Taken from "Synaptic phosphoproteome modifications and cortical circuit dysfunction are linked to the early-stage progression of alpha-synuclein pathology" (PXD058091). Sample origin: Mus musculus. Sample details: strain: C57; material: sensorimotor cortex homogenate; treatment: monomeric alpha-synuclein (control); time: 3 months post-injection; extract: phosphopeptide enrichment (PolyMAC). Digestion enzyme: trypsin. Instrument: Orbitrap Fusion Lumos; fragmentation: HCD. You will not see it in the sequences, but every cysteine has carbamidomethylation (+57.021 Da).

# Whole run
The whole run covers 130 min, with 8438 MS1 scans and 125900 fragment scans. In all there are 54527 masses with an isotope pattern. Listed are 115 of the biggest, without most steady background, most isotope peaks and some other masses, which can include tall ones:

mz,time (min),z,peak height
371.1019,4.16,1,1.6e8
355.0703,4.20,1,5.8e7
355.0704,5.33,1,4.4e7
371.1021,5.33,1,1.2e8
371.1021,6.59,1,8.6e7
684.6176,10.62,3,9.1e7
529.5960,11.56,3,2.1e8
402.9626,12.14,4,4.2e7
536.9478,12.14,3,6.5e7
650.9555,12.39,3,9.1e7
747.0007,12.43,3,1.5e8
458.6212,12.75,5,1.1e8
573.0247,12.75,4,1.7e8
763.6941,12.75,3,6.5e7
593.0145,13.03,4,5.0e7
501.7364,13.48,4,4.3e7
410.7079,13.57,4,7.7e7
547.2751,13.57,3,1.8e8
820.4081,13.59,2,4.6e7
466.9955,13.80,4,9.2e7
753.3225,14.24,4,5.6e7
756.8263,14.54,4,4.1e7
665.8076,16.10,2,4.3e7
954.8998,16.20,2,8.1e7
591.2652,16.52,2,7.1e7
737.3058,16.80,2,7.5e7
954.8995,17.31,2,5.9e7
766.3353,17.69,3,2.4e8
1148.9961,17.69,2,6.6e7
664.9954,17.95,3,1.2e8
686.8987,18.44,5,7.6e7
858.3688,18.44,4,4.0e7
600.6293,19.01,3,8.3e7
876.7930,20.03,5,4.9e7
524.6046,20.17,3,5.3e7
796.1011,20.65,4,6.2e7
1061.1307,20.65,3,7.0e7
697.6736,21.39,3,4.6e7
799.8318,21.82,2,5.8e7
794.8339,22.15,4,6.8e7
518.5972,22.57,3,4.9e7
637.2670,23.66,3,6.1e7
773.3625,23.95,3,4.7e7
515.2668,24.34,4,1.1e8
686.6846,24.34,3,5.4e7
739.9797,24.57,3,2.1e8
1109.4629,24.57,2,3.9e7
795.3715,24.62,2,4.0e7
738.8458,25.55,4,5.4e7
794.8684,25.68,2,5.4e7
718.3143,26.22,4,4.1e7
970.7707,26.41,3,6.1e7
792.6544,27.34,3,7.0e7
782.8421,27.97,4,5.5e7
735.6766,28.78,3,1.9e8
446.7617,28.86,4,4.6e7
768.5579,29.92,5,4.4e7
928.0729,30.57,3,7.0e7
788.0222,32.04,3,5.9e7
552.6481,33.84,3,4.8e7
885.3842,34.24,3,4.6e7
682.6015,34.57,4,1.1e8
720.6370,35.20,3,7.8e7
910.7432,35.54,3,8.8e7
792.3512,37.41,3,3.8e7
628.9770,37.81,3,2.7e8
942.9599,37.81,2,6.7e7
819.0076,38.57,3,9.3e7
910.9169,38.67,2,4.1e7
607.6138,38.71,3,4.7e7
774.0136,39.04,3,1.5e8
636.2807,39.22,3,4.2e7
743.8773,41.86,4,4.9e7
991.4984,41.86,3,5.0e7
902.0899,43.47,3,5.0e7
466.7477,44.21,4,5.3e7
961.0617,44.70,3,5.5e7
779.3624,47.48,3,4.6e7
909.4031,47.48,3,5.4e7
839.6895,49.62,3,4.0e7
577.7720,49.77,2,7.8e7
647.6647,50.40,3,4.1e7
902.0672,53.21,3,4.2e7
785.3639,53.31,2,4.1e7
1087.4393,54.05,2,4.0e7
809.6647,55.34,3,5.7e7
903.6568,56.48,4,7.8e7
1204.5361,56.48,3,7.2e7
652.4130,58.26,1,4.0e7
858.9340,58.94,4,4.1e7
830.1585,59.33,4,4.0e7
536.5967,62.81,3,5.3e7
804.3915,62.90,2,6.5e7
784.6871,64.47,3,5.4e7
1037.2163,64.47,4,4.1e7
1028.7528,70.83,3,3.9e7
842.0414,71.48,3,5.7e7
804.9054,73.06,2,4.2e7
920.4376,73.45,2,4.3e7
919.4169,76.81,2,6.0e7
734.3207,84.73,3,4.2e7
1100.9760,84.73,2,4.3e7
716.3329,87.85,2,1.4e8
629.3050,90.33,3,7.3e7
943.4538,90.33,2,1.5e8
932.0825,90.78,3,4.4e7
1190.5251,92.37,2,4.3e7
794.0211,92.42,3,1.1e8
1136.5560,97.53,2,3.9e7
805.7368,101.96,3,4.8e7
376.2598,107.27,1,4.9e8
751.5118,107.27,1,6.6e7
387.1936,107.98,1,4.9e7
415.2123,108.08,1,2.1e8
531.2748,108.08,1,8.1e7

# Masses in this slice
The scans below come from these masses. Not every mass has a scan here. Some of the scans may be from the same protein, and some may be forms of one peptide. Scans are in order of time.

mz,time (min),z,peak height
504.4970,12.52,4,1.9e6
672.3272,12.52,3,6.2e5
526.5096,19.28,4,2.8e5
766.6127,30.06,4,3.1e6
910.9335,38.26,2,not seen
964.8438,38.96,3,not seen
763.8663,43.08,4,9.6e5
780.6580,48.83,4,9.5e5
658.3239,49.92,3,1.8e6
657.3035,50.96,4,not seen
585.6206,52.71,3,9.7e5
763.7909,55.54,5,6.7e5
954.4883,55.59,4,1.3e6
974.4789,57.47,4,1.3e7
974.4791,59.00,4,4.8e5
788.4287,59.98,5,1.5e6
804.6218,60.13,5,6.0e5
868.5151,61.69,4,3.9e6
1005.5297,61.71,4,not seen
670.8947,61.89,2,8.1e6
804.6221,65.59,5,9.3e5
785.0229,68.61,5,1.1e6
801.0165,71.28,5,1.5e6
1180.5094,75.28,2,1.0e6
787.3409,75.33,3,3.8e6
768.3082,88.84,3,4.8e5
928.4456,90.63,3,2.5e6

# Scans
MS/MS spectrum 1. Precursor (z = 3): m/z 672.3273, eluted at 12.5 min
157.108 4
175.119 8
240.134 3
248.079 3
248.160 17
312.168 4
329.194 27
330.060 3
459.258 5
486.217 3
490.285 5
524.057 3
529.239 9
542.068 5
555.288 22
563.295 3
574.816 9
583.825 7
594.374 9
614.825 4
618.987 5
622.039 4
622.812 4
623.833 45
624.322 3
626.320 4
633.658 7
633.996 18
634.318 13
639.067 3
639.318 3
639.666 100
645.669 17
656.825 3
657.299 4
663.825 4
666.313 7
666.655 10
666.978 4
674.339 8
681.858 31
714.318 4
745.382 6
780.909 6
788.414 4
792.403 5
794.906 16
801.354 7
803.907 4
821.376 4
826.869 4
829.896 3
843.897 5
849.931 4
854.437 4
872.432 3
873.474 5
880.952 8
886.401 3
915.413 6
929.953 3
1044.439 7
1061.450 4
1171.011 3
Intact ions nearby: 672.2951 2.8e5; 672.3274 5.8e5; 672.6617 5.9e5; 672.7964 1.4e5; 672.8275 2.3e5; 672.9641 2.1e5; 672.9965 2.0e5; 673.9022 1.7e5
Ions assigned: y1-H2O = 157.108 | y1 = 175.119 | y3-NH3 = 312.168 | y3 = 329.194 | y5 = 555.288 | b10^2+ = 563.295 | y6-H3PO4 = 624.322 | prec-H3PO4^3+ = 639.666 | b6-NH3 = 657.299 | prec-H2O^3+ = 666.313 | prec-NH3^3+ = 666.655 | b6 = 674.339 | b13-H3PO4^2+ = 681.858 | y8-H3PO4 = 792.403 | b15-H3PO4^2+ = 794.906 | b15^2+ = 843.897 | b8-H2O = 854.437 | b8 = 872.432 | y17-H3PO4^2+ = 880.952
Top hit: RPPEGHPTPRPAS(+79.97)PEPGR 90%
Source protein: Caskin-1 (Caskin1, Q6P9K8)

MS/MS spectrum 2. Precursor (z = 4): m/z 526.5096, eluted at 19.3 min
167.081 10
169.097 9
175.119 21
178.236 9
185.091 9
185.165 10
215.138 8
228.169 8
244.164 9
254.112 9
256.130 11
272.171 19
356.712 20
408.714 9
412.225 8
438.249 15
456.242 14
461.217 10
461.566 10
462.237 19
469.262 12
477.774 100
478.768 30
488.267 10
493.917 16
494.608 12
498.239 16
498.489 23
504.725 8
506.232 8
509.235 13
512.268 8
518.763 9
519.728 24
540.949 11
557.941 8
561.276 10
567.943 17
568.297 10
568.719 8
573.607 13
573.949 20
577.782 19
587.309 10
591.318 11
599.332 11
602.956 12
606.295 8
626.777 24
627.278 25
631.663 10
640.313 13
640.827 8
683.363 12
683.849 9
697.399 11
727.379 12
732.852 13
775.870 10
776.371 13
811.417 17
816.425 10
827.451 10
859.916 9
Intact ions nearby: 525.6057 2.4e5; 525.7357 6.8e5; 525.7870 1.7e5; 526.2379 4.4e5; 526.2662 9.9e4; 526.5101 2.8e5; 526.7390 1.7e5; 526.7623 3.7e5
Ions assigned: y1 = 175.119 | y7^2+ = 408.714 | y4 = 462.237 | y19^4+ = 498.239 | y19^4+ M+1 = 498.489 | y16^3+ = 573.607 | y11-H3PO4^2+ = 591.318 | y11^2+ = 640.313 | y13-H3PO4^2+ = 683.363 | y14^2+ = 775.870 | y14^2+ M+1 = 776.371 | y7 = 816.425 | y16^2+ = 859.916
Top hit: LPSSPASPSPKGT(+79.97)PEKASER 80%; LPSSPASPS(+79.97)PKGTPEKASER 10%
The site of the modification is ambiguous.
Source protein: Band 4.1-like protein 1 (Epb41l1, Q9Z2H5)

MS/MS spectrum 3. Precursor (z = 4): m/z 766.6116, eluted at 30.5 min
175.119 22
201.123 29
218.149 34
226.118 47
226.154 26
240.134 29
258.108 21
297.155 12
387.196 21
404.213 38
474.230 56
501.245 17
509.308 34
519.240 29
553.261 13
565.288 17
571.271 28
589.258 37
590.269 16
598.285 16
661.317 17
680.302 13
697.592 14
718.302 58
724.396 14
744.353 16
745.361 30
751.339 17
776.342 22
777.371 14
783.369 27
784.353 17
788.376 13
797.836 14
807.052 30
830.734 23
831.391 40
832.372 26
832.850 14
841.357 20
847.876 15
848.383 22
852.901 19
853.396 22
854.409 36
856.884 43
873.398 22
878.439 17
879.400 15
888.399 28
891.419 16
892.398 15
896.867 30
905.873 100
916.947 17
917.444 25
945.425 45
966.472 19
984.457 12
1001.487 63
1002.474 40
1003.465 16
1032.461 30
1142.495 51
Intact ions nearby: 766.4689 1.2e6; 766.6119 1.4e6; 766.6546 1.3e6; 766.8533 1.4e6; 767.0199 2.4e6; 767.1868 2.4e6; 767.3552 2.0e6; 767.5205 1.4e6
Ions assigned: y1 = 175.119 | y3 = 387.196 | y4 = 474.230 | y5 = 589.258 | y6 = 718.302 | y7 = 831.391 | y8 = 888.399 | y9 = 945.425 | y10 = 1032.461
Top hit: TEGLVFAQDLKGPSSQEDESGGLEDSPDR 90%
Source protein: Band 4.1-like protein 1 (Epb41l1, Q9Z2H5)

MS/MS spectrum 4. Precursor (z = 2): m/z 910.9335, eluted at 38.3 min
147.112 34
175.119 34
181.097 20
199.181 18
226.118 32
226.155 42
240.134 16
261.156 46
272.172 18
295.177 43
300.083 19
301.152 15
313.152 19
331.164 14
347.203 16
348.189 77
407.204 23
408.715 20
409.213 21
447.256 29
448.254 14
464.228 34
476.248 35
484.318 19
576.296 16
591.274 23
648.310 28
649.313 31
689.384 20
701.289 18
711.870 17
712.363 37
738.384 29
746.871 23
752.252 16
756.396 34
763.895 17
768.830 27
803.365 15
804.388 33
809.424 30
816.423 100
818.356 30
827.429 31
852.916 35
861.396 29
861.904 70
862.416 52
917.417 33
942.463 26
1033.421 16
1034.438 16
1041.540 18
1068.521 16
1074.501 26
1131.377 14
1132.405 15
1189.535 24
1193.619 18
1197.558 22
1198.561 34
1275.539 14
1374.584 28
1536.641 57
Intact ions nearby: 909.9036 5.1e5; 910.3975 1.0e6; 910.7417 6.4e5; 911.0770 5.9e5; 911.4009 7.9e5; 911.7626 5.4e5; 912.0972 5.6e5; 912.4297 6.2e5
Ions assigned: y1 = 175.119 | b3 = 301.152 | y16-H3PO4^2+ = 711.870 | y8-H2O = 738.384 | y8 = 756.396 | y9-H2O = 809.424 | y9 = 827.429 | b9-H2O = 861.396 | y10 = 942.463 | y11 = 1041.540 | y13-H2O = 1193.619
Top hit: QTAAS(+79.97)AGLVDAPAPSAASR 90%
Source protein: Synapsin-2 (Syn2, Q64332)

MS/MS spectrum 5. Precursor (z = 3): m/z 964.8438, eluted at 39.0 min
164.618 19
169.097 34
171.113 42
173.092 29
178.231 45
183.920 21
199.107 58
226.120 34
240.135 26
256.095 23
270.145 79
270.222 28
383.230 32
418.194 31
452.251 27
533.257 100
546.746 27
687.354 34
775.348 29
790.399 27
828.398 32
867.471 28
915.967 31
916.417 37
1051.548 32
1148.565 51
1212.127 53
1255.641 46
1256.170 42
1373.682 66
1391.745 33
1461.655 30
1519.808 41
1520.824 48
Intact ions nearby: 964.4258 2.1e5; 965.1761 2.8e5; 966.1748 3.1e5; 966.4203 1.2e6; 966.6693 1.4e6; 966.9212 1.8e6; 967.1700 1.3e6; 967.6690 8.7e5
Ions assigned: PA internal = 169.097 | a2 = 171.113 | b2 = 199.107 | PQ internal = 226.120 | b3 = 270.145 | b4 = 383.230 | y4-H2O = 418.194 | y8^2+ = 452.251 | y5 = 533.257 | y13^2+ = 687.354 | y7 = 790.399 | y11 = 1148.565 | y22^2+ = 1212.127 | y23^2+ = 1255.641 | y13 = 1373.682 | b13 = 1391.745 | b14 = 1519.808 | b14 M+1 = 1520.824
Top hit: TPALSPQRPLTTQQPQSGTLKEPDSSK 90%
Source protein: Synapsin-2 (Syn2, Q64332)

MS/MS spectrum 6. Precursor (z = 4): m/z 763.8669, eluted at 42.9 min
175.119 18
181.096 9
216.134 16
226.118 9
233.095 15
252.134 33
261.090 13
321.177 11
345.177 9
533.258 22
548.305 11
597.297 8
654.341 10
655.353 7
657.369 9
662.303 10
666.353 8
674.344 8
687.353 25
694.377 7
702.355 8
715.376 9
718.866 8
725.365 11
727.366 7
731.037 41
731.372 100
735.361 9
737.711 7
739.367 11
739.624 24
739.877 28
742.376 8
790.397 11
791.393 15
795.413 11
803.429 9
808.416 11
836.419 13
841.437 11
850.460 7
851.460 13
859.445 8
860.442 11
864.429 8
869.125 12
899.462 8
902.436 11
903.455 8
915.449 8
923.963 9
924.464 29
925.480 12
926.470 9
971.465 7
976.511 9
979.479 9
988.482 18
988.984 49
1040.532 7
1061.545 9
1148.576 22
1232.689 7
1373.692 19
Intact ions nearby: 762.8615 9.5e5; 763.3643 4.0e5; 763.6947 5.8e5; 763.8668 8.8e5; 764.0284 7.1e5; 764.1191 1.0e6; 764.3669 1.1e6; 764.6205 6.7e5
Compared with scan 5, the neutral mass is about 159.93 Da heavier. The peaks in common include scan 5's y5, y7, y11, y13 and y13^2+.
Ions assigned: b2-H3PO4 = 181.096 | y2-H2O = 216.134 | b3-H3PO4 = 252.134 | y3 = 321.177 | y5 = 533.258 | y6 = 662.303 | y13^2+ = 687.353 | b13-H3PO4^2+ = 727.366 | prec-H3PO4^4+ = 739.367 | prec-H3PO4^4+ M+1 = 739.624 | prec-H3PO4^4+ M+2 = 739.877 | y14-H2O^2+ = 742.376 | y7 = 790.397 | b14-H3PO4^2+ = 791.393 | y22^3+ = 808.416 | y25^3+ = 925.480 | y10 = 1061.545 | y11 = 1148.576 | y13 = 1373.692
Top hit: T(+79.97)PALS(+79.97)PQRPLTTQQPQSGTLKEPDSSK 70%; T(+79.97)PALSPQRPLT(+79.97)TQQPQSGTLKEPDSSK 10%; T(+79.97)PALSPQRPLTT(+79.97)QQPQSGTLKEPDSSK 10%
The site of the modification is ambiguous.
Source protein: Synapsin-2 (Syn2, Q64332)

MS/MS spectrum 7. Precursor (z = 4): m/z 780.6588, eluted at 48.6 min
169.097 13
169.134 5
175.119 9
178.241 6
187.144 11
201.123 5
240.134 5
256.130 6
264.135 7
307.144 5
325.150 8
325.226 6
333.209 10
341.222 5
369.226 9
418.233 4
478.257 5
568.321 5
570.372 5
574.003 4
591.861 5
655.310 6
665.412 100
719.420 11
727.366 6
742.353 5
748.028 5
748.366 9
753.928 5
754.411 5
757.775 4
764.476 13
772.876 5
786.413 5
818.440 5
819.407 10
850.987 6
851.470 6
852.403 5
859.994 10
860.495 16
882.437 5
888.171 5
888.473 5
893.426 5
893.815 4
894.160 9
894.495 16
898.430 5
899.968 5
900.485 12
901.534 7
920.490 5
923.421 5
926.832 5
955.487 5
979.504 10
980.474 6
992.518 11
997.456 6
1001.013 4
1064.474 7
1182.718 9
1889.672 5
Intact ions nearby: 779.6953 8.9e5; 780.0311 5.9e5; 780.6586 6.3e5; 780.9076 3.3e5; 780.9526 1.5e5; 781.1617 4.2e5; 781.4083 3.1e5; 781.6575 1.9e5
Ions assigned: b2 = 169.097 | y1 = 175.119 | b3 = 256.130 | b4-H2O = 325.150 | PVK internal = 325.226 | y6^2+ = 333.209 | y3 = 369.226 | y11^2+ = 591.861 | y6 = 665.412 | y14^2+ = 719.420 | y15-H3PO4^2+ = 753.928 | y7 = 764.476 | y17-H3PO4^2+ = 850.987 | y17^2+ = 899.968 | y8 = 901.534 | y28^3+ = 955.487 | b11 = 997.456 | y11 = 1182.718
Top hit: PASSPPSQSASPVKPPS(+79.97)PGTPALHVPAKPPR 85%
Source protein: Caskin-1 (Caskin1, Q6P9K8)

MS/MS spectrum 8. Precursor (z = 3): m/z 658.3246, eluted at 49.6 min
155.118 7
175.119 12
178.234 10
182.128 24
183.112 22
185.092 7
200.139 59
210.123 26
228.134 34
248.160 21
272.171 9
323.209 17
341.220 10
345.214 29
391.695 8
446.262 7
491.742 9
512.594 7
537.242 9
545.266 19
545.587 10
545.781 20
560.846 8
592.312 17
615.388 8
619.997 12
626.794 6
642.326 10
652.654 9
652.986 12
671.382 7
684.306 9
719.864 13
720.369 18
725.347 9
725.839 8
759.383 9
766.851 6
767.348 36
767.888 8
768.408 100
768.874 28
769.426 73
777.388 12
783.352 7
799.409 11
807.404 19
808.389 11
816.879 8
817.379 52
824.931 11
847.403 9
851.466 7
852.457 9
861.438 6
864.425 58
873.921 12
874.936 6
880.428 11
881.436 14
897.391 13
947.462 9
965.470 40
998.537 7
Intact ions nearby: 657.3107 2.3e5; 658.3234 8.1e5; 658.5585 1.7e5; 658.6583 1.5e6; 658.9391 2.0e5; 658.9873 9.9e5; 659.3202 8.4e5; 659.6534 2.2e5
Ions assigned: a2 = 200.139 | b2-H2O = 210.123 | b2 = 228.134 | y2 = 248.160 | b3-H2O = 323.209 | b3 = 341.220 | y3 = 345.214 | y4 = 446.262 | PSGASH internal = 537.242 | prec-NH3^3+ = 652.654 | prec-NH3^3+ M+1 = 652.986 | y6 = 671.382 | y15-H3PO4^2+ = 767.888 | y15^2+ = 816.879 | y8-H3PO4 = 851.466 | y16-H2O^2+ = 864.425 | y9-H3PO4 = 998.537
Top hit: QVLPSGASHFT(+79.97)PPQTPTK 80%; QVLPSGAS(+79.97)HFTPPQTPTK 5%
The site of the modification is ambiguous.
Source protein: Caskin-1 (Caskin1, Q6P9K8)

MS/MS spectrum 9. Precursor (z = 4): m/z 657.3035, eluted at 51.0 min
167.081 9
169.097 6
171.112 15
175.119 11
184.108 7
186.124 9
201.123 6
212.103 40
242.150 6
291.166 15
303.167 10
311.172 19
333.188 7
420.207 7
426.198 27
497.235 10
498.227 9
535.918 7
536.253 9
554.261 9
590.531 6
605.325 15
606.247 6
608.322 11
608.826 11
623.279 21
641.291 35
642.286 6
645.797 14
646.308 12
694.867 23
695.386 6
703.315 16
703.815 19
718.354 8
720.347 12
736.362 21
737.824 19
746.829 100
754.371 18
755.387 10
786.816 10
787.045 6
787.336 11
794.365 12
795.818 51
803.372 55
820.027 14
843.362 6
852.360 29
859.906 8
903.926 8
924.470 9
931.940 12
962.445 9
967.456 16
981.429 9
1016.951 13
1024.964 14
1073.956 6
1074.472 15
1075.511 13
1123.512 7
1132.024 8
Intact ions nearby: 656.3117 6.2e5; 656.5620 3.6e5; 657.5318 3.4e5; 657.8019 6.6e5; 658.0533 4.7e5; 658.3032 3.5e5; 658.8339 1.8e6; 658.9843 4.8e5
Ions assigned: none
Top hit: no peptide assigned

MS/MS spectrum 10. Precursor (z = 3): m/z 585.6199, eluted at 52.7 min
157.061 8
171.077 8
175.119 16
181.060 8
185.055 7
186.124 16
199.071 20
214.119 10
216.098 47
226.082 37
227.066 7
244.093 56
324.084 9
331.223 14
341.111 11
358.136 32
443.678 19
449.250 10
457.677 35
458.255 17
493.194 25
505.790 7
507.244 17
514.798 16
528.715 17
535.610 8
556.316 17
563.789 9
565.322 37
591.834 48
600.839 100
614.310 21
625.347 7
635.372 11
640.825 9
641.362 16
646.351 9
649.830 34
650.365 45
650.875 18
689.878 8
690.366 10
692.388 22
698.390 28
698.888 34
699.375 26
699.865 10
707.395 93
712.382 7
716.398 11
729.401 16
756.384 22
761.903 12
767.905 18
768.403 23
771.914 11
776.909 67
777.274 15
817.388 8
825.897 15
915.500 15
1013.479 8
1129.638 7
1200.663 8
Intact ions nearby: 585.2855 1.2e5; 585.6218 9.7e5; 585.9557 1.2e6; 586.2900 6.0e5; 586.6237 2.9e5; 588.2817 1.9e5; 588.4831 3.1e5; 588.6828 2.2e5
Ions assigned: y1 = 175.119 | NV-CO internal = 186.124 | NV internal = 214.119 | a2 = 216.098 | b2-H2O = 226.082 | b2-NH3 = 227.066 | b2 = 244.093 | y2 = 331.223 | b3-NH3 = 341.111 | b3 = 358.136 | y8-H3PO4^2+ = 458.255 | y8^2+ = 507.244 | y9-H3PO4^2+ = 514.798 | y4-NH3 = 556.316 | y9^2+ = 563.789 | y10-H3PO4^2+ = 565.322 | y11-H3PO4^2+ = 600.839 | y10^2+ = 614.310 | y11-H2O^2+ = 640.825 | y11^2+ = 649.830 | y13-H3PO4^2+ = 707.395 | y6-H3PO4 = 729.401 | y13^2+ = 756.384 | y14-H3PO4^2+ = 771.914 | y8-H3PO4 = 915.500 | y8 = 1013.479 | y10-H3PO4 = 1129.638 | y11-H3PO4 = 1200.663
Top hit: NENVATLSVSS(+79.97)LERR 45%; NENVATLSVS(+79.97)SLERR 35%; NENVATLS(+79.97)VSSLERR 20%
The site of the modification is ambiguous.
Source protein: Adhesion G protein-coupled receptor B1 (Adgrb1, Q3UHD1)

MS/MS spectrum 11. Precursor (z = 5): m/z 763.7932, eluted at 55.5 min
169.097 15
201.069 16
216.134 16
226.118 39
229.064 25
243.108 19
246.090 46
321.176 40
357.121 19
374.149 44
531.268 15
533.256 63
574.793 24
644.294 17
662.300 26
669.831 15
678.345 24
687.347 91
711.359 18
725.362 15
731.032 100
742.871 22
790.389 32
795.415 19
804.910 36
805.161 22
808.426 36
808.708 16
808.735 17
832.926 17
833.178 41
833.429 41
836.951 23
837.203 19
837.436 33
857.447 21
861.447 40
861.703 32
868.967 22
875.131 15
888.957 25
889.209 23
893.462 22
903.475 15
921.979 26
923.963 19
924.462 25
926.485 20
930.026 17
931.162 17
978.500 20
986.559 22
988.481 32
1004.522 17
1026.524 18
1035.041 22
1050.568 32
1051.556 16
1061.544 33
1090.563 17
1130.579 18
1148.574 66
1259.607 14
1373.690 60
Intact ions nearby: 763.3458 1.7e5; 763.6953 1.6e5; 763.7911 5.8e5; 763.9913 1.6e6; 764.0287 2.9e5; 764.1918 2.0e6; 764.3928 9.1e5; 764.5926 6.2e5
Against scan 5, this peptide measures about 922.42 Da heavier. The peaks in common include that scan's y5, y7, y11, y13 and y13^2+.
Ions assigned: PA internal = 169.097 | y2-H2O = 216.134 | PQ internal = 226.118 | b2-NH3 = 229.064 | NQ internal = 243.108 | b2 = 246.090 | y3 = 321.176 | b3-NH3 = 357.121 | b3 = 374.149 | y10^2+ = 531.268 | y5 = 533.256 | y11^2+ = 574.793 | y6-H2O = 644.294 | y6 = 662.300 | y13-H2O^2+ = 678.345 | y13^2+ = 687.347 | y14-NH3^2+ = 742.871 | y7 = 790.389 | y22^3+ = 808.426 | y23^3+ = 837.436 | y24^3+ = 875.131 | y8 = 903.475 | b8-H3PO4 = 926.485 | y26^3+ = 931.162 | y9 = 1004.522 | y10 = 1061.544 | y20-H2O^2+ = 1090.563 | y11-H2O = 1130.579 | y11 = 1148.574 | y12-NH3 = 1259.607 | y13 = 1373.690
Top hit: MNQLLS(+79.97)RTPALSPQRPLTTQQPQSGTLKEPDSSK 85%
Source protein: Synapsin-2 (Syn2, Q64332)

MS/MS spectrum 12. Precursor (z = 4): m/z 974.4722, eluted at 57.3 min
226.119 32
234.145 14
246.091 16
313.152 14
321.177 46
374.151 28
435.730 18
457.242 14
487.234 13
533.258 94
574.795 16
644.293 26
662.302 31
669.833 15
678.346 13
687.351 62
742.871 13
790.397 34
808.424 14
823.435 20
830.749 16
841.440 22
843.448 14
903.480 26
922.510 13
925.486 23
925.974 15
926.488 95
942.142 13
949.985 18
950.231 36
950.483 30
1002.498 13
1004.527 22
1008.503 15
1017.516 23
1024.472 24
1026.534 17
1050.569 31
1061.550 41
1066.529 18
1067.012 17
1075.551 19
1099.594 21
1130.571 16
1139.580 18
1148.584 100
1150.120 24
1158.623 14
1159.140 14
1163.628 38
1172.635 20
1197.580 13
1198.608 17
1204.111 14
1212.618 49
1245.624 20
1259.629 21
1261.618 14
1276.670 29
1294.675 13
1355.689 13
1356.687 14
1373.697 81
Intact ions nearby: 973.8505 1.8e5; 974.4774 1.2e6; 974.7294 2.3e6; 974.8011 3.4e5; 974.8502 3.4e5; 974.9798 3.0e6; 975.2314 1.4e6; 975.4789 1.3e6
Relative to scan 11, this peptide measures about 79.93 Da heavier. The peaks in common include scan 11's y8, y9, y10, y11, y11^2+, y13, y13^2+ and y22^3+.
Ions assigned: PQ internal = 226.119 | y2 = 234.145 | b2 = 246.091 | PQS internal = 313.152 | y3 = 321.177 | b3 = 374.151 | b4 = 487.234 | y5 = 533.258 | y11^2+ = 574.795 | y6-H2O = 644.293 | y6 = 662.302 | y13-H2O^2+ = 678.346 | y13^2+ = 687.351 | y14-NH3^2+ = 742.871 | y7 = 790.397 | y22^3+ = 808.424 | y8 = 903.480 | b8-H3PO4 = 926.488 | prec-H3PO4^4+ = 949.985 | prec-H3PO4^4+ M+1 = 950.231 | prec-H3PO4^4+ M+2 = 950.483 | y9 = 1004.527 | b8 = 1024.472 | y10 = 1061.550 | y11-H2O = 1130.571 | y11 = 1148.584 | b20^2+ = 1197.580 | b21-H3PO4^2+ = 1212.618 | y12-NH3 = 1259.629 | b21^2+ = 1261.618 | y13-H2O = 1355.689 | y13-H2O M+1 = 1356.687 | y13 = 1373.697
Top hit: MNQLLS(+79.97)RTPALS(+79.97)PQRPLTTQQPQSGTLKEPDSSK 75%; MNQLLS(+79.97)RTPALSPQRPLT(+79.97)TQQPQSGTLKEPDSSK 5%
The site of the modification is ambiguous.
Source protein: Synapsin-2 (Syn2, Q64332), if the peptide is right

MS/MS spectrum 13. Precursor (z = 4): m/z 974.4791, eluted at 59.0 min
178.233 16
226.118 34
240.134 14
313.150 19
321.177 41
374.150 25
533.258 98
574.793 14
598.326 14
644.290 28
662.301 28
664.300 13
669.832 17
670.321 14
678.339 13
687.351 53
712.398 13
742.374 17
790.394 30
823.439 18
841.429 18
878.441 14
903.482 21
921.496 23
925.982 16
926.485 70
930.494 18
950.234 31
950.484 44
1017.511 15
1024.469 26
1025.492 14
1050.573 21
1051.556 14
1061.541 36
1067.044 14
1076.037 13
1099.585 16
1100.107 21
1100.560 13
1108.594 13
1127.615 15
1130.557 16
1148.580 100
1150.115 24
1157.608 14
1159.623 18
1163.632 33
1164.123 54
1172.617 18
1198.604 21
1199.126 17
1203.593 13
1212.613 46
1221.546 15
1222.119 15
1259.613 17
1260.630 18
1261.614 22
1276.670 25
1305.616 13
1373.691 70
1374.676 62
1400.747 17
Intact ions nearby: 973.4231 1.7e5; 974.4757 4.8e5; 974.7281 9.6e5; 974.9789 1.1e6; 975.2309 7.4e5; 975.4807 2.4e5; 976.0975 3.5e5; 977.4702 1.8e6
Against scan 11, this peptide measures about 79.96 Da heavier. The peaks in common include scan 11's y6, y7, y8, y10, y11, y11^2+, y13 and y13^2+.
Ions assigned: PQ internal = 226.118 | PQS internal = 313.150 | y3 = 321.177 | b3 = 374.150 | y5 = 533.258 | y11^2+ = 574.793 | y6-H2O = 644.290 | y6 = 662.301 | y13-H2O^2+ = 678.339 | y13^2+ = 687.351 | y14-H2O^2+ = 742.374 | y7 = 790.394 | b15-H3PO4^2+ = 878.441 | y8 = 903.482 | b8-H3PO4 = 926.485 | b8 = 1024.469 | y10 = 1061.541 | y20^2+ = 1099.585 | y11-H2O = 1130.557 | y11 = 1148.580 | b21-H3PO4^2+ = 1212.613 | y12-NH3 = 1259.613 | b21^2+ = 1261.614 | y13 = 1373.691 | b12-H3PO4 = 1374.676
Top hit: MNQLLS(+79.97)RTPALS(+79.97)PQRPLTTQQPQSGTLKEPDSSK 85%
Source protein: Synapsin-2 (Syn2, Q64332)

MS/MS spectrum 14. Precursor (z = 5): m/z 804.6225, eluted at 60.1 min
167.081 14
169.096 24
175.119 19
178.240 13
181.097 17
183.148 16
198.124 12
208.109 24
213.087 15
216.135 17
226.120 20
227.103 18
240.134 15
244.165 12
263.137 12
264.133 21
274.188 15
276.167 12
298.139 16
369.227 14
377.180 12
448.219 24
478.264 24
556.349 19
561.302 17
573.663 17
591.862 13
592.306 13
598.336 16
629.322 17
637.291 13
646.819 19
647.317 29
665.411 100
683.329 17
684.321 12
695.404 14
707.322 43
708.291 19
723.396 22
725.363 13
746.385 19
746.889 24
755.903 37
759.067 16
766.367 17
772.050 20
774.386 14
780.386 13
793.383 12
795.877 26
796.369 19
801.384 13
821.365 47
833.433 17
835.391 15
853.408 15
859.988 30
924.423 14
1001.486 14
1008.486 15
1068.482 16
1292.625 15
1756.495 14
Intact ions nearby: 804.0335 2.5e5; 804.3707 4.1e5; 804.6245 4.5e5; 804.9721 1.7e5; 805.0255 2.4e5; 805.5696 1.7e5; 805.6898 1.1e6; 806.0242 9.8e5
Ions assigned: y1 = 175.119 | a2 = 198.124 | b2-H2O = 208.109 | b2 = 226.120 | PAA internal = 240.134 | y5-NH3^2+ = 276.167 | y3 = 369.227 | b4-NH3 = 377.180 | b5-NH3 = 448.219 | b6-NH3 = 561.302 | y17^3+ = 573.663 | y11^2+ = 591.862 | y6 = 665.411 | y17^2+ = 859.988
Top hit: QPPAALIKPASS(+79.97)PPSQSAS(+79.97)PVKPPSPGTPALHVPAKPPR with an M+1 precursor 25%; QPPAALIKPAS(+79.97)S(+79.97)PPSQSASPVKPPSPGTPALHVPAKPPR with an M+1 precursor 5%; QPPAALIKPASS(+79.97)PPSQS(+79.97)ASPVKPPSPGTPALHVPAKPPR with an M+1 precursor 5%; QPPAALIKPAS(+79.97)SPPSQSAS(+79.97)PVKPPSPGTPALHVPAKPPR with an M+1 precursor 5%
The site of the modification is ambiguous.
Source protein: Caskin-1 (Caskin1, Q6P9K8), if the peptide is right

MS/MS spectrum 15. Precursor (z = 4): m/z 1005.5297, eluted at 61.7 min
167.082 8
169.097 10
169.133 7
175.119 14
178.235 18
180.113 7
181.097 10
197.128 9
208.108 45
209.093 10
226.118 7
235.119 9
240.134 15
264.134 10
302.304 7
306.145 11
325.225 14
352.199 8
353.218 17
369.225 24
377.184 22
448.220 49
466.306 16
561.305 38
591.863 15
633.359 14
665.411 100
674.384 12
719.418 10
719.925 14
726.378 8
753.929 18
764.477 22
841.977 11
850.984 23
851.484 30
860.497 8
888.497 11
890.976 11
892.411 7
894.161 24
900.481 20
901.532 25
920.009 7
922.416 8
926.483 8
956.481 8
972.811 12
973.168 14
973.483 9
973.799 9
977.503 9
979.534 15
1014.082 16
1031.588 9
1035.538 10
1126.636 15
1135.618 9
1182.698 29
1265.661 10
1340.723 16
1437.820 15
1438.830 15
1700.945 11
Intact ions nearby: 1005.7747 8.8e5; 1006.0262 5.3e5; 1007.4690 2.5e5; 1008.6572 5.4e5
Ions assigned: PA internal = 169.097 | PV-CO internal = 169.133 | y1 = 175.119 | PV internal = 197.128 | b2-H2O = 208.108 | b2-NH3 = 209.093 | b2 = 226.118 | PAA internal = 240.134 | b3-NH3 = 306.145 | PVK internal = 325.225 | y3-NH3 = 352.199 | PAAL internal = 353.218 | y3 = 369.225 | b4-NH3 = 377.184 | b5-NH3 = 448.220 | b6-NH3 = 561.305 | y11^2+ = 591.863 | y6 = 665.411 | b7-NH3 = 674.384 | y14^2+ = 719.418 | y14^2+ M+1 = 719.925 | y15-H3PO4^2+ = 753.929 | y7 = 764.477 | y17-H3PO4^2+ = 850.984 | y17-H3PO4^2+ M+1 = 851.484 | y17-H2O^2+ = 890.976 | y8 = 901.532 | y27^3+ = 926.483 | y11 = 1182.698 | y26^2+ = 1340.723 | y14 = 1437.820 | y14 M+1 = 1438.830 | y17-H3PO4 = 1700.945
Top hit: QPPAALIKPASS(+79.97)PPSQSASPVKPPS(+79.97)PGTPALHVPAKPPR with an M+1 precursor 45%; QPPAALIKPASSPPSQSAS(+79.97)PVKPPS(+79.97)PGTPALHVPAKPPR with an M+1 precursor 20%; QPPAALIKPAS(+79.97)SPPSQSASPVKPPS(+79.97)PGTPALHVPAKPPR with an M+1 precursor 10%; QPPAALIKPASSPPSQS(+79.97)ASPVKPPS(+79.97)PGTPALHVPAKPPR with an M+1 precursor 5%
The site of the modification is ambiguous.
Source protein: Caskin-1 (Caskin1, Q6P9K8)

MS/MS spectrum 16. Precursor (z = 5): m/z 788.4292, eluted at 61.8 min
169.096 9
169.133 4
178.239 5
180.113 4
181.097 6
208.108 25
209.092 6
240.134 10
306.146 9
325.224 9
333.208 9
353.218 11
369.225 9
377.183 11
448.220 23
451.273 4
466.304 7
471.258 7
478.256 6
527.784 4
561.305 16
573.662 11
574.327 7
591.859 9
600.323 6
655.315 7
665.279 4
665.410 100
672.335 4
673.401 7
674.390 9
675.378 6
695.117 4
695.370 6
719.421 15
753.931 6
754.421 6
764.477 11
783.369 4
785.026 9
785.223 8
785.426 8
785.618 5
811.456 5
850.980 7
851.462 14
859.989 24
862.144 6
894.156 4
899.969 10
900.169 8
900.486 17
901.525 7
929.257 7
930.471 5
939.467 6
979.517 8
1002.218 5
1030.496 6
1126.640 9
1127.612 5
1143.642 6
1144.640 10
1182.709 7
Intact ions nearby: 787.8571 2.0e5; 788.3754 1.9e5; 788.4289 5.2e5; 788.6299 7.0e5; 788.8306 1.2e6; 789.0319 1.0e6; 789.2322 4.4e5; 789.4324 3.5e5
Ions assigned: PA internal = 169.096 | b2-H2O = 208.108 | b2-NH3 = 209.092 | PAA internal = 240.134 | b3-NH3 = 306.146 | PVK internal = 325.224 | y6^2+ = 333.208 | PAAL internal = 353.218 | y3 = 369.225 | b4-NH3 = 377.183 | b5-NH3 = 448.220 | y8^2+ = 451.273 | PAALI internal = 466.304 | b6-NH3 = 561.305 | y17^3+ = 573.662 | y11^2+ = 591.859 | y6 = 665.410 | b7-H2O = 673.401 | b7-NH3 = 674.390 | y14^2+ = 719.421 | y15-H2O^2+ = 753.931 | y15-NH3^2+ = 754.421 | y7 = 764.477 | prec-NH3^5+ = 785.026 | prec-NH3^5+ M+1 = 785.223 | prec-NH3^5+ M+2 = 785.426 | y16^2+ = 811.456 | y17-H2O^2+ = 850.980 | y17^2+ = 859.989 | b19-H2O^2+ = 939.467 | b12-NH3 = 1144.640 | y11 = 1182.709
Top hit: QPPAALIKPASSPPSQSAS(+79.97)PVKPPSPGTPALHVPAKPPR 20%; QPPAALIKPASS(+79.97)PPSQSASPVKPPSPGTPALHVPAKPPR 15%; QPPAALIKPASSPPSQSASPVKPPS(+79.97)PGTPALHVPAKPPR 15%; QPPAALIKPASSPPSQS(+79.97)ASPVKPPSPGTPALHVPAKPPR 5%
The site of the modification is ambiguous.
Source protein: Caskin-1 (Caskin1, Q6P9K8), if the peptide is right

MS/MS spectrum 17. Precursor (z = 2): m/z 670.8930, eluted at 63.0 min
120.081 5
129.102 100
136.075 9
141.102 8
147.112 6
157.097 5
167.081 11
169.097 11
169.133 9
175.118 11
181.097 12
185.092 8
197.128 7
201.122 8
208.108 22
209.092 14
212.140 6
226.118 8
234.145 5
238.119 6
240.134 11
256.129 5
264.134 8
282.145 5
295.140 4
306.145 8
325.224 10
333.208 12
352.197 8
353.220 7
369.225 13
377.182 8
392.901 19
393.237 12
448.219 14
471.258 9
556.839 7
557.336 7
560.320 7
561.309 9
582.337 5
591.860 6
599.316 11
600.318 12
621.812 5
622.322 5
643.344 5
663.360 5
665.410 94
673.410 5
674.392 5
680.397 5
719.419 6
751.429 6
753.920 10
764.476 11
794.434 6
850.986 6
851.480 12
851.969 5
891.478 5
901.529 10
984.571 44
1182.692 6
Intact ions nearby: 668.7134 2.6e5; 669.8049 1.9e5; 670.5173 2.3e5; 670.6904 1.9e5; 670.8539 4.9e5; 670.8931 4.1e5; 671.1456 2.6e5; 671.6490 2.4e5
Relative to scan 7, this peptide measures about 1778.83 Da lighter. The peaks in common include that scan's y1, y3, y6, y6^2+, y7, y8 and y11^2+.
Ions assigned: y1 = 175.118 | b3-H2O = 238.119 | b3 = 256.129 | y6^2+ = 333.208 | y3-NH3 = 352.197 | y3 = 369.225 | y11^2+ = 591.860 | y6 = 665.410 | y7 = 764.476 | y8 = 901.529
Top hit: GTPALHVPAKPPR 99%
Source protein: Caskin-1 (Caskin1, Q6P9K8)

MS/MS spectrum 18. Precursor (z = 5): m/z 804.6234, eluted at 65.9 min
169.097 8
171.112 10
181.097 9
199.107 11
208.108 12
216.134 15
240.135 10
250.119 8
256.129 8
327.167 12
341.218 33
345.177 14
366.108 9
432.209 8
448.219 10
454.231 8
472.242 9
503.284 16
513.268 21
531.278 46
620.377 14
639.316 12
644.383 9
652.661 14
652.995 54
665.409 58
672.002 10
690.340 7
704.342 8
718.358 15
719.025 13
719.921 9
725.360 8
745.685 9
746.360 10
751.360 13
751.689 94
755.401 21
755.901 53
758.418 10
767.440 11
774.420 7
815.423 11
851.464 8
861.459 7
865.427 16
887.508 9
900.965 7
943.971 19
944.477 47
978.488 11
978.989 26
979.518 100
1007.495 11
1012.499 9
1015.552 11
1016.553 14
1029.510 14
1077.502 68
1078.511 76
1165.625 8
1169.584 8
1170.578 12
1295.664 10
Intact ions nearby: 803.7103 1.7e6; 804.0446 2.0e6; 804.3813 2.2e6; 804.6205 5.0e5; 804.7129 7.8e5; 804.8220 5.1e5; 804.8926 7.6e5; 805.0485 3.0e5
Ions assigned: none
Top hit: none found

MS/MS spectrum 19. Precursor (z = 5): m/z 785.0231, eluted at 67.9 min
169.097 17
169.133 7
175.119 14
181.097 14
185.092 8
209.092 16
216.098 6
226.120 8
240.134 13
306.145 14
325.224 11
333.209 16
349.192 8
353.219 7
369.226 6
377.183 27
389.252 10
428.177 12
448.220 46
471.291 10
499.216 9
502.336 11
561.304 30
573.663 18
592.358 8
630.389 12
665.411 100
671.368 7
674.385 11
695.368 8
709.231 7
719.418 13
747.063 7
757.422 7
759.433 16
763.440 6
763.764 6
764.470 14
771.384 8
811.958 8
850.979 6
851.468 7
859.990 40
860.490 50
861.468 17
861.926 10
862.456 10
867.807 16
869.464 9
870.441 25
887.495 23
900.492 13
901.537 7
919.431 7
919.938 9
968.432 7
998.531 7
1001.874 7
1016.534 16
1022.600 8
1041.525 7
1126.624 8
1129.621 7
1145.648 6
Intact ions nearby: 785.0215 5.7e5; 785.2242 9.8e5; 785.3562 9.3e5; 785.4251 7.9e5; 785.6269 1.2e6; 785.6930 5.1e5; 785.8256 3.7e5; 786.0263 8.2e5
Ions assigned: PA internal = 169.097 | y1 = 175.119 | a2 = 181.097 | PS internal = 185.092 | b2 = 209.092 | SQ internal = 216.098 | PAA internal = 240.134 | b3 = 306.145 | PVK internal = 325.224 | y6^2+ = 333.209 | PAAL internal = 353.219 | y3 = 369.226 | b4 = 377.183 | b5 = 448.220 | b6 = 561.304 | y17^3+ = 573.663 | y6 = 665.411 | b7 = 674.385 | y14^2+ = 719.418 | y23^3+ = 763.440 | y17-H2O^2+ = 850.979 | y17^2+ = 859.990 | y17^2+ M+1 = 860.490 | y8 = 901.537 | b12-H3PO4 = 1126.624
Top hit: (-17.03)-QPPAALIKPASS(+79.97)PPSQSASPVKPPSPGTPALHVPAKPPR 50%; (-17.03)-QPPAALIKPASSPPSQSAS(+79.97)PVKPPSPGTPALHVPAKPPR 15%; (-17.03)-QPPAALIKPAS(+79.97)SPPSQSASPVKPPSPGTPALHVPAKPPR 15%
The site of the modification is ambiguous.
Source protein: Caskin-1 (Caskin1, Q6P9K8), if the peptide is right

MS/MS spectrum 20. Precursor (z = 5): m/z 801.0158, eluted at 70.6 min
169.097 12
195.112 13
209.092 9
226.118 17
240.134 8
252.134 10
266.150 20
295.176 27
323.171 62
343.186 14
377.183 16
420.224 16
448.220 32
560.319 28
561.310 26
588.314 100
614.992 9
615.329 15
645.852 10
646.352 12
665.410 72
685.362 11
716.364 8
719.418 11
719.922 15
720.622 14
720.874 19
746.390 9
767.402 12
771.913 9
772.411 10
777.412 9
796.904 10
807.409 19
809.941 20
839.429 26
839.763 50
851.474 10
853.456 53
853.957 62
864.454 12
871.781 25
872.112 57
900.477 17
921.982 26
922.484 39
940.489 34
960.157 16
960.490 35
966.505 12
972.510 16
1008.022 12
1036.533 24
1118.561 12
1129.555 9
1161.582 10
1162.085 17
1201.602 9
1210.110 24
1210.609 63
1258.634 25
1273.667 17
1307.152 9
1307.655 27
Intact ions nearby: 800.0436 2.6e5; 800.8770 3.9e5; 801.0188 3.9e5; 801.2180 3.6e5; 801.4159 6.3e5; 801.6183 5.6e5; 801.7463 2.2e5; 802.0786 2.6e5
Ions assigned: b2 = 209.092 | b4 = 377.183 | a5 = 420.224 | b5 = 448.220 | b6 = 561.310 | y6 = 665.410 | y14^2+ = 719.418 | y14^2+ M+1 = 719.922 | y17-NH3^2+ = 851.474
Top hit: (-17.03)-QPPAALIKPASS(+79.97)PPSQSAS(+79.97)PVKPPSPGTPALHVPAKPPR 20%; (-17.03)-QPPAALIKPASS(+79.97)PPSQSASPVKPPS(+79.97)PGTPALHVPAKPPR 10%
The site of the modification is ambiguous.
Source protein: Caskin-1 (Caskin1, Q6P9K8), if the peptide is right

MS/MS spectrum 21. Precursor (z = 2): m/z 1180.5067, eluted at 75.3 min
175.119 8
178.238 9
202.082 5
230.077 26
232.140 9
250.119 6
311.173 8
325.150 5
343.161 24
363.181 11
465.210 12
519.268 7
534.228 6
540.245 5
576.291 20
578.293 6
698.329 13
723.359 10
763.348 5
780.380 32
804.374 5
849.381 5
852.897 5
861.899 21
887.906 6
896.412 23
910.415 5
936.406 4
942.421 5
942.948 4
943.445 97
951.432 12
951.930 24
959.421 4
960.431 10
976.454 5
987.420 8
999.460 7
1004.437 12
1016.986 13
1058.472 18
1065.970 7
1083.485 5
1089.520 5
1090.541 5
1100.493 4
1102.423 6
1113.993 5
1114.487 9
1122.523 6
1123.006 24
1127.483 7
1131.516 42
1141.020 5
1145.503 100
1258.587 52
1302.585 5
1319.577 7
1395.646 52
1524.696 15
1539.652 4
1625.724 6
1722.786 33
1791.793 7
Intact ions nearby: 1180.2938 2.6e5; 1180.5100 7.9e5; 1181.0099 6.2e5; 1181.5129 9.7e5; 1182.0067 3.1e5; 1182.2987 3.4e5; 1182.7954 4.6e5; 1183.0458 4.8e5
Ions assigned: y1 = 175.119 | a2 = 202.082 | b2 = 230.077 | y2 = 232.140 | b3-H2O = 325.150 | b3 = 343.161 | y3 = 363.181 | PTEH internal = 465.210 | y5 = 519.268 | b5-H3PO4 = 540.245 | y6 = 576.291 | PTEHI internal = 578.293 | y13^2+ = 698.329 | y7 = 723.359 | y8-NH3 = 763.348 | y8 = 780.380 | y15-H2O^2+ = 804.374 | y16-H2O^2+ = 852.897 | y16^2+ = 861.899 | y17-H3PO4^2+ = 896.412 | y9 = 943.445 | y18-H3PO4^2+ = 960.431 | b9-H3PO4 = 1004.437 | y19-H3PO4^2+ = 1016.986 | y10 = 1058.472 | y19^2+ = 1065.970 | b9 = 1102.423 | y20-H2O^2+ = 1114.487 | y11-H2O = 1127.483 | prec-H3PO4^2+ = 1131.516 | y11 = 1145.503 | y12 = 1258.587 | b12-H3PO4 = 1319.577 | y13 = 1395.646 | y14 = 1524.696 | y15 = 1625.724 | y16 = 1722.786 | y17-H3PO4 = 1791.793
Top hit: NDLQS(+79.97)PTEHISDYGFGGVMGR 99%
Source protein: SLIT-ROBO Rho GTPase-activating protein 3 (Srgap3, Q812A2)

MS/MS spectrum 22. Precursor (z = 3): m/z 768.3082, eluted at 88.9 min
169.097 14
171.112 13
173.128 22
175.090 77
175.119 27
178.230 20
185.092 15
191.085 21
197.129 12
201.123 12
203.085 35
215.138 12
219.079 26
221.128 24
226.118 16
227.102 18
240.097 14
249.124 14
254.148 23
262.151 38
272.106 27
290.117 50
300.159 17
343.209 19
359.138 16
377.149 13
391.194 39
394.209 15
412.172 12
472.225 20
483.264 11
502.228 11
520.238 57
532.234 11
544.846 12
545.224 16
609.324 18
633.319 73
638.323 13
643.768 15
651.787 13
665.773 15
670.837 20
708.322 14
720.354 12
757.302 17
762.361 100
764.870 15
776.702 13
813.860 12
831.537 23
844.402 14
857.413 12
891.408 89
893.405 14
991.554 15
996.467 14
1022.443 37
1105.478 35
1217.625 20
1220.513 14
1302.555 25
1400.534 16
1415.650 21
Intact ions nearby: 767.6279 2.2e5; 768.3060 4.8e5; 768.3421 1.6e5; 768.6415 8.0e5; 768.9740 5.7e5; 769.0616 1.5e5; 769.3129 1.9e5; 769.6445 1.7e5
Ions assigned: SI-CO internal = 173.128 | a2 = 175.090 | y1 = 175.119 | MS-CO internal = 191.085 | SI internal = 201.123 | b2 = 203.085 | MS internal = 219.079 | y2 = 262.151 | b3-H2O = 272.106 | b3 = 290.117 | SMAS internal = 377.149 | y3 = 391.194 | y4-H2O = 502.228 | y4 = 520.238 | y5 = 633.319 | y6 = 762.361 | y13-H3PO4^2+ = 813.860 | y7 = 891.408 | y8 = 1022.443 | y9-H3PO4 = 1105.478 | y11-H3PO4 = 1400.534
Top hit: AMSMASILT(+79.97)NT(+79.97)MEELEESR 60%; AMSMAS(+79.97)ILT(+79.97)NTMEELEESR 20%; AMSMAS(+79.97)ILTNT(+79.97)MEELEESR 15%
The site of the modification is ambiguous.
Source protein: Sodium channel protein type 2 subunit alpha (Scn2a, B1AWN6)

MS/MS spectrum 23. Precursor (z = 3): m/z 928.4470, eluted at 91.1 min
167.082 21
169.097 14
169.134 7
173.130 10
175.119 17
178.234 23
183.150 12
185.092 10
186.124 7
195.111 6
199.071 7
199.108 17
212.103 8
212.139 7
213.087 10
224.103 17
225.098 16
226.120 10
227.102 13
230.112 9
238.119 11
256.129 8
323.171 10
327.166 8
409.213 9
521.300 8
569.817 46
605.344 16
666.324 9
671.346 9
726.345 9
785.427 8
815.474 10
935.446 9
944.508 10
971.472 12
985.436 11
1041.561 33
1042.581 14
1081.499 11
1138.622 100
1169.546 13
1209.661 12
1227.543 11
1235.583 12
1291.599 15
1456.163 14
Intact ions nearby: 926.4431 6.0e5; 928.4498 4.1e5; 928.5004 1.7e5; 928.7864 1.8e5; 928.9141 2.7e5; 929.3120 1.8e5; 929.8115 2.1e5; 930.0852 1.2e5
Ions assigned: y1 = 175.119 | PSA-H2O internal = 238.119 | PSA internal = 256.129 | PPQ internal = 323.171 | y8^2+ = 521.300 | y9^2+ = 569.817 | y10^2+ = 605.344 | y6 = 815.474 | y7 = 944.508 | y8 = 1041.561 | y9 = 1138.622 | y10 = 1209.661 | b15-H3PO4 = 1291.599
Top hit: TGSEPS(+79.97)PPQGGGSLGPSAPPEEIWVLR with an M+1 precursor 50%; TGS(+79.97)EPSPPQGGGSLGPSAPPEEIWVLR with an M+1 precursor 15%; T(+79.97)GSEPSPPQGGGSLGPSAPPEEIWVLR with an M+1 precursor 10%; TGSEPSPPQGGGS(+79.97)LGPSAPPEEIWVLR with an M+1 precursor 10%
The site of the modification is ambiguous.
Source protein: Caskin-1 (Caskin1, Q6P9K8)

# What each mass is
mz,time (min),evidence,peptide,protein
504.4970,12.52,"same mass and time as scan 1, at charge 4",RPPEGHPTPRPAS(+79.97)PEPGR,Caskin1
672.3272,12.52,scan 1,RPPEGHPTPRPAS(+79.97)PEPGR,Caskin1
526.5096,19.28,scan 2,LPSSPASPSPKGT(+79.97)PEKASER (site uncertain),Epb41l1
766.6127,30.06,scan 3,TEGLVFAQDLKGPSSQEDESGGLEDSPDR,Epb41l1
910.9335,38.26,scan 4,QTAAS(+79.97)AGLVDAPAPSAASR,Syn2
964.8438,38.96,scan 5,TPALSPQRPLTTQQPQSGTLKEPDSSK,Syn2
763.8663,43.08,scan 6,T(+79.97)PALS(+79.97)PQRPLTTQQPQSGTLKEPDSSK (site uncertain),Syn2
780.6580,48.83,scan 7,PASSPPSQSASPVKPPS(+79.97)PGTPALHVPAKPPR,Caskin1
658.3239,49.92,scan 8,QVLPSGASHFT(+79.97)PPQTPTK (site uncertain),Caskin1
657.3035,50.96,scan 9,unknown,-
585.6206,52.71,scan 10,NENVATLSVSS(+79.97)LERR (site uncertain),Adgrb1
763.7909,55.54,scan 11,MNQLLS(+79.97)RTPALSPQRPLTTQQPQSGTLKEPDSSK,Syn2
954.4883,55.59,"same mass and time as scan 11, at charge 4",MNQLLS(+79.97)RTPALSPQRPLTTQQPQSGTLKEPDSSK,Syn2
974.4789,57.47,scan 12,MNQLLS(+79.97)RTPALS(+79.97)PQRPLTTQQPQSGTLKEPDSSK (uncertain),"Syn2, if the peptide is right"
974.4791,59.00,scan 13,MNQLLS(+79.97)RTPALS(+79.97)PQRPLTTQQPQSGTLKEPDSSK,Syn2
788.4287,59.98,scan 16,QPPAALIKPASSPPSQSAS(+79.97)PVKPPSPGTPALHVPAKPPR (only a guess),"Caskin1, if the peptide is right"
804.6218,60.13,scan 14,QPPAALIKPASS(+79.97)PPSQSAS(+79.97)PVKPPSPGTPALHVPAKPPR with an M+1 precursor (only a guess),"Caskin1, if the peptide is right"
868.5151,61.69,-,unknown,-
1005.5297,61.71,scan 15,QPPAALIKPASS(+79.97)PPSQSASPVKPPS(+79.97)PGTPALHVPAKPPR with an M+1 precursor (site uncertain),Caskin1
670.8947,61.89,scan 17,GTPALHVPAKPPR,Caskin1
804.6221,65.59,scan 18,unknown,-
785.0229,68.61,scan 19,(-17.03)-QPPAALIKPASS(+79.97)PPSQSASPVKPPSPGTPALHVPAKPPR (only a guess),"Caskin1, if the peptide is right"
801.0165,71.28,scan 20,(-17.03)-QPPAALIKPASS(+79.97)PPSQSAS(+79.97)PVKPPSPGTPALHVPAKPPR (only a guess),"Caskin1, if the peptide is right"
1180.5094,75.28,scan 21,NDLQS(+79.97)PTEHISDYGFGGVMGR,Srgap3
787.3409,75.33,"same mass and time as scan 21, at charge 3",NDLQS(+79.97)PTEHISDYGFGGVMGR,Srgap3
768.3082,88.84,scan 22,AMSMASILT(+79.97)NT(+79.97)MEELEESR (site uncertain),Scn2a
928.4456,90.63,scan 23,TGSEPS(+79.97)PPQGGGSLGPSAPPEEIWVLR with an M+1 precursor (site uncertain),Caskin1

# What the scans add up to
- Scans 1, 7, 8, 15, 17 and 23: 6 peptides of Caskin-1 (Caskin1, Q6P9K8). These scans cover residues 353-379, 769-786, 1024-1041 and 1308-1346 of its 1431 residues. Scans 14, 16, 19 and 20 may belong here too.
- Scans 2 and 3: 2 peptides of Band 4.1-like protein 1 (Epb41l1, Q9Z2H5). These scans cover residues 538-557 and 652-680 of its 879 residues.
- Scans 4, 5, 6, 11 and 13: 3 peptides of Synapsin-2 (Syn2, Q64332). These scans cover residues 94-112 and 415-448 of its 586 residues. Scan 12 may belong here too.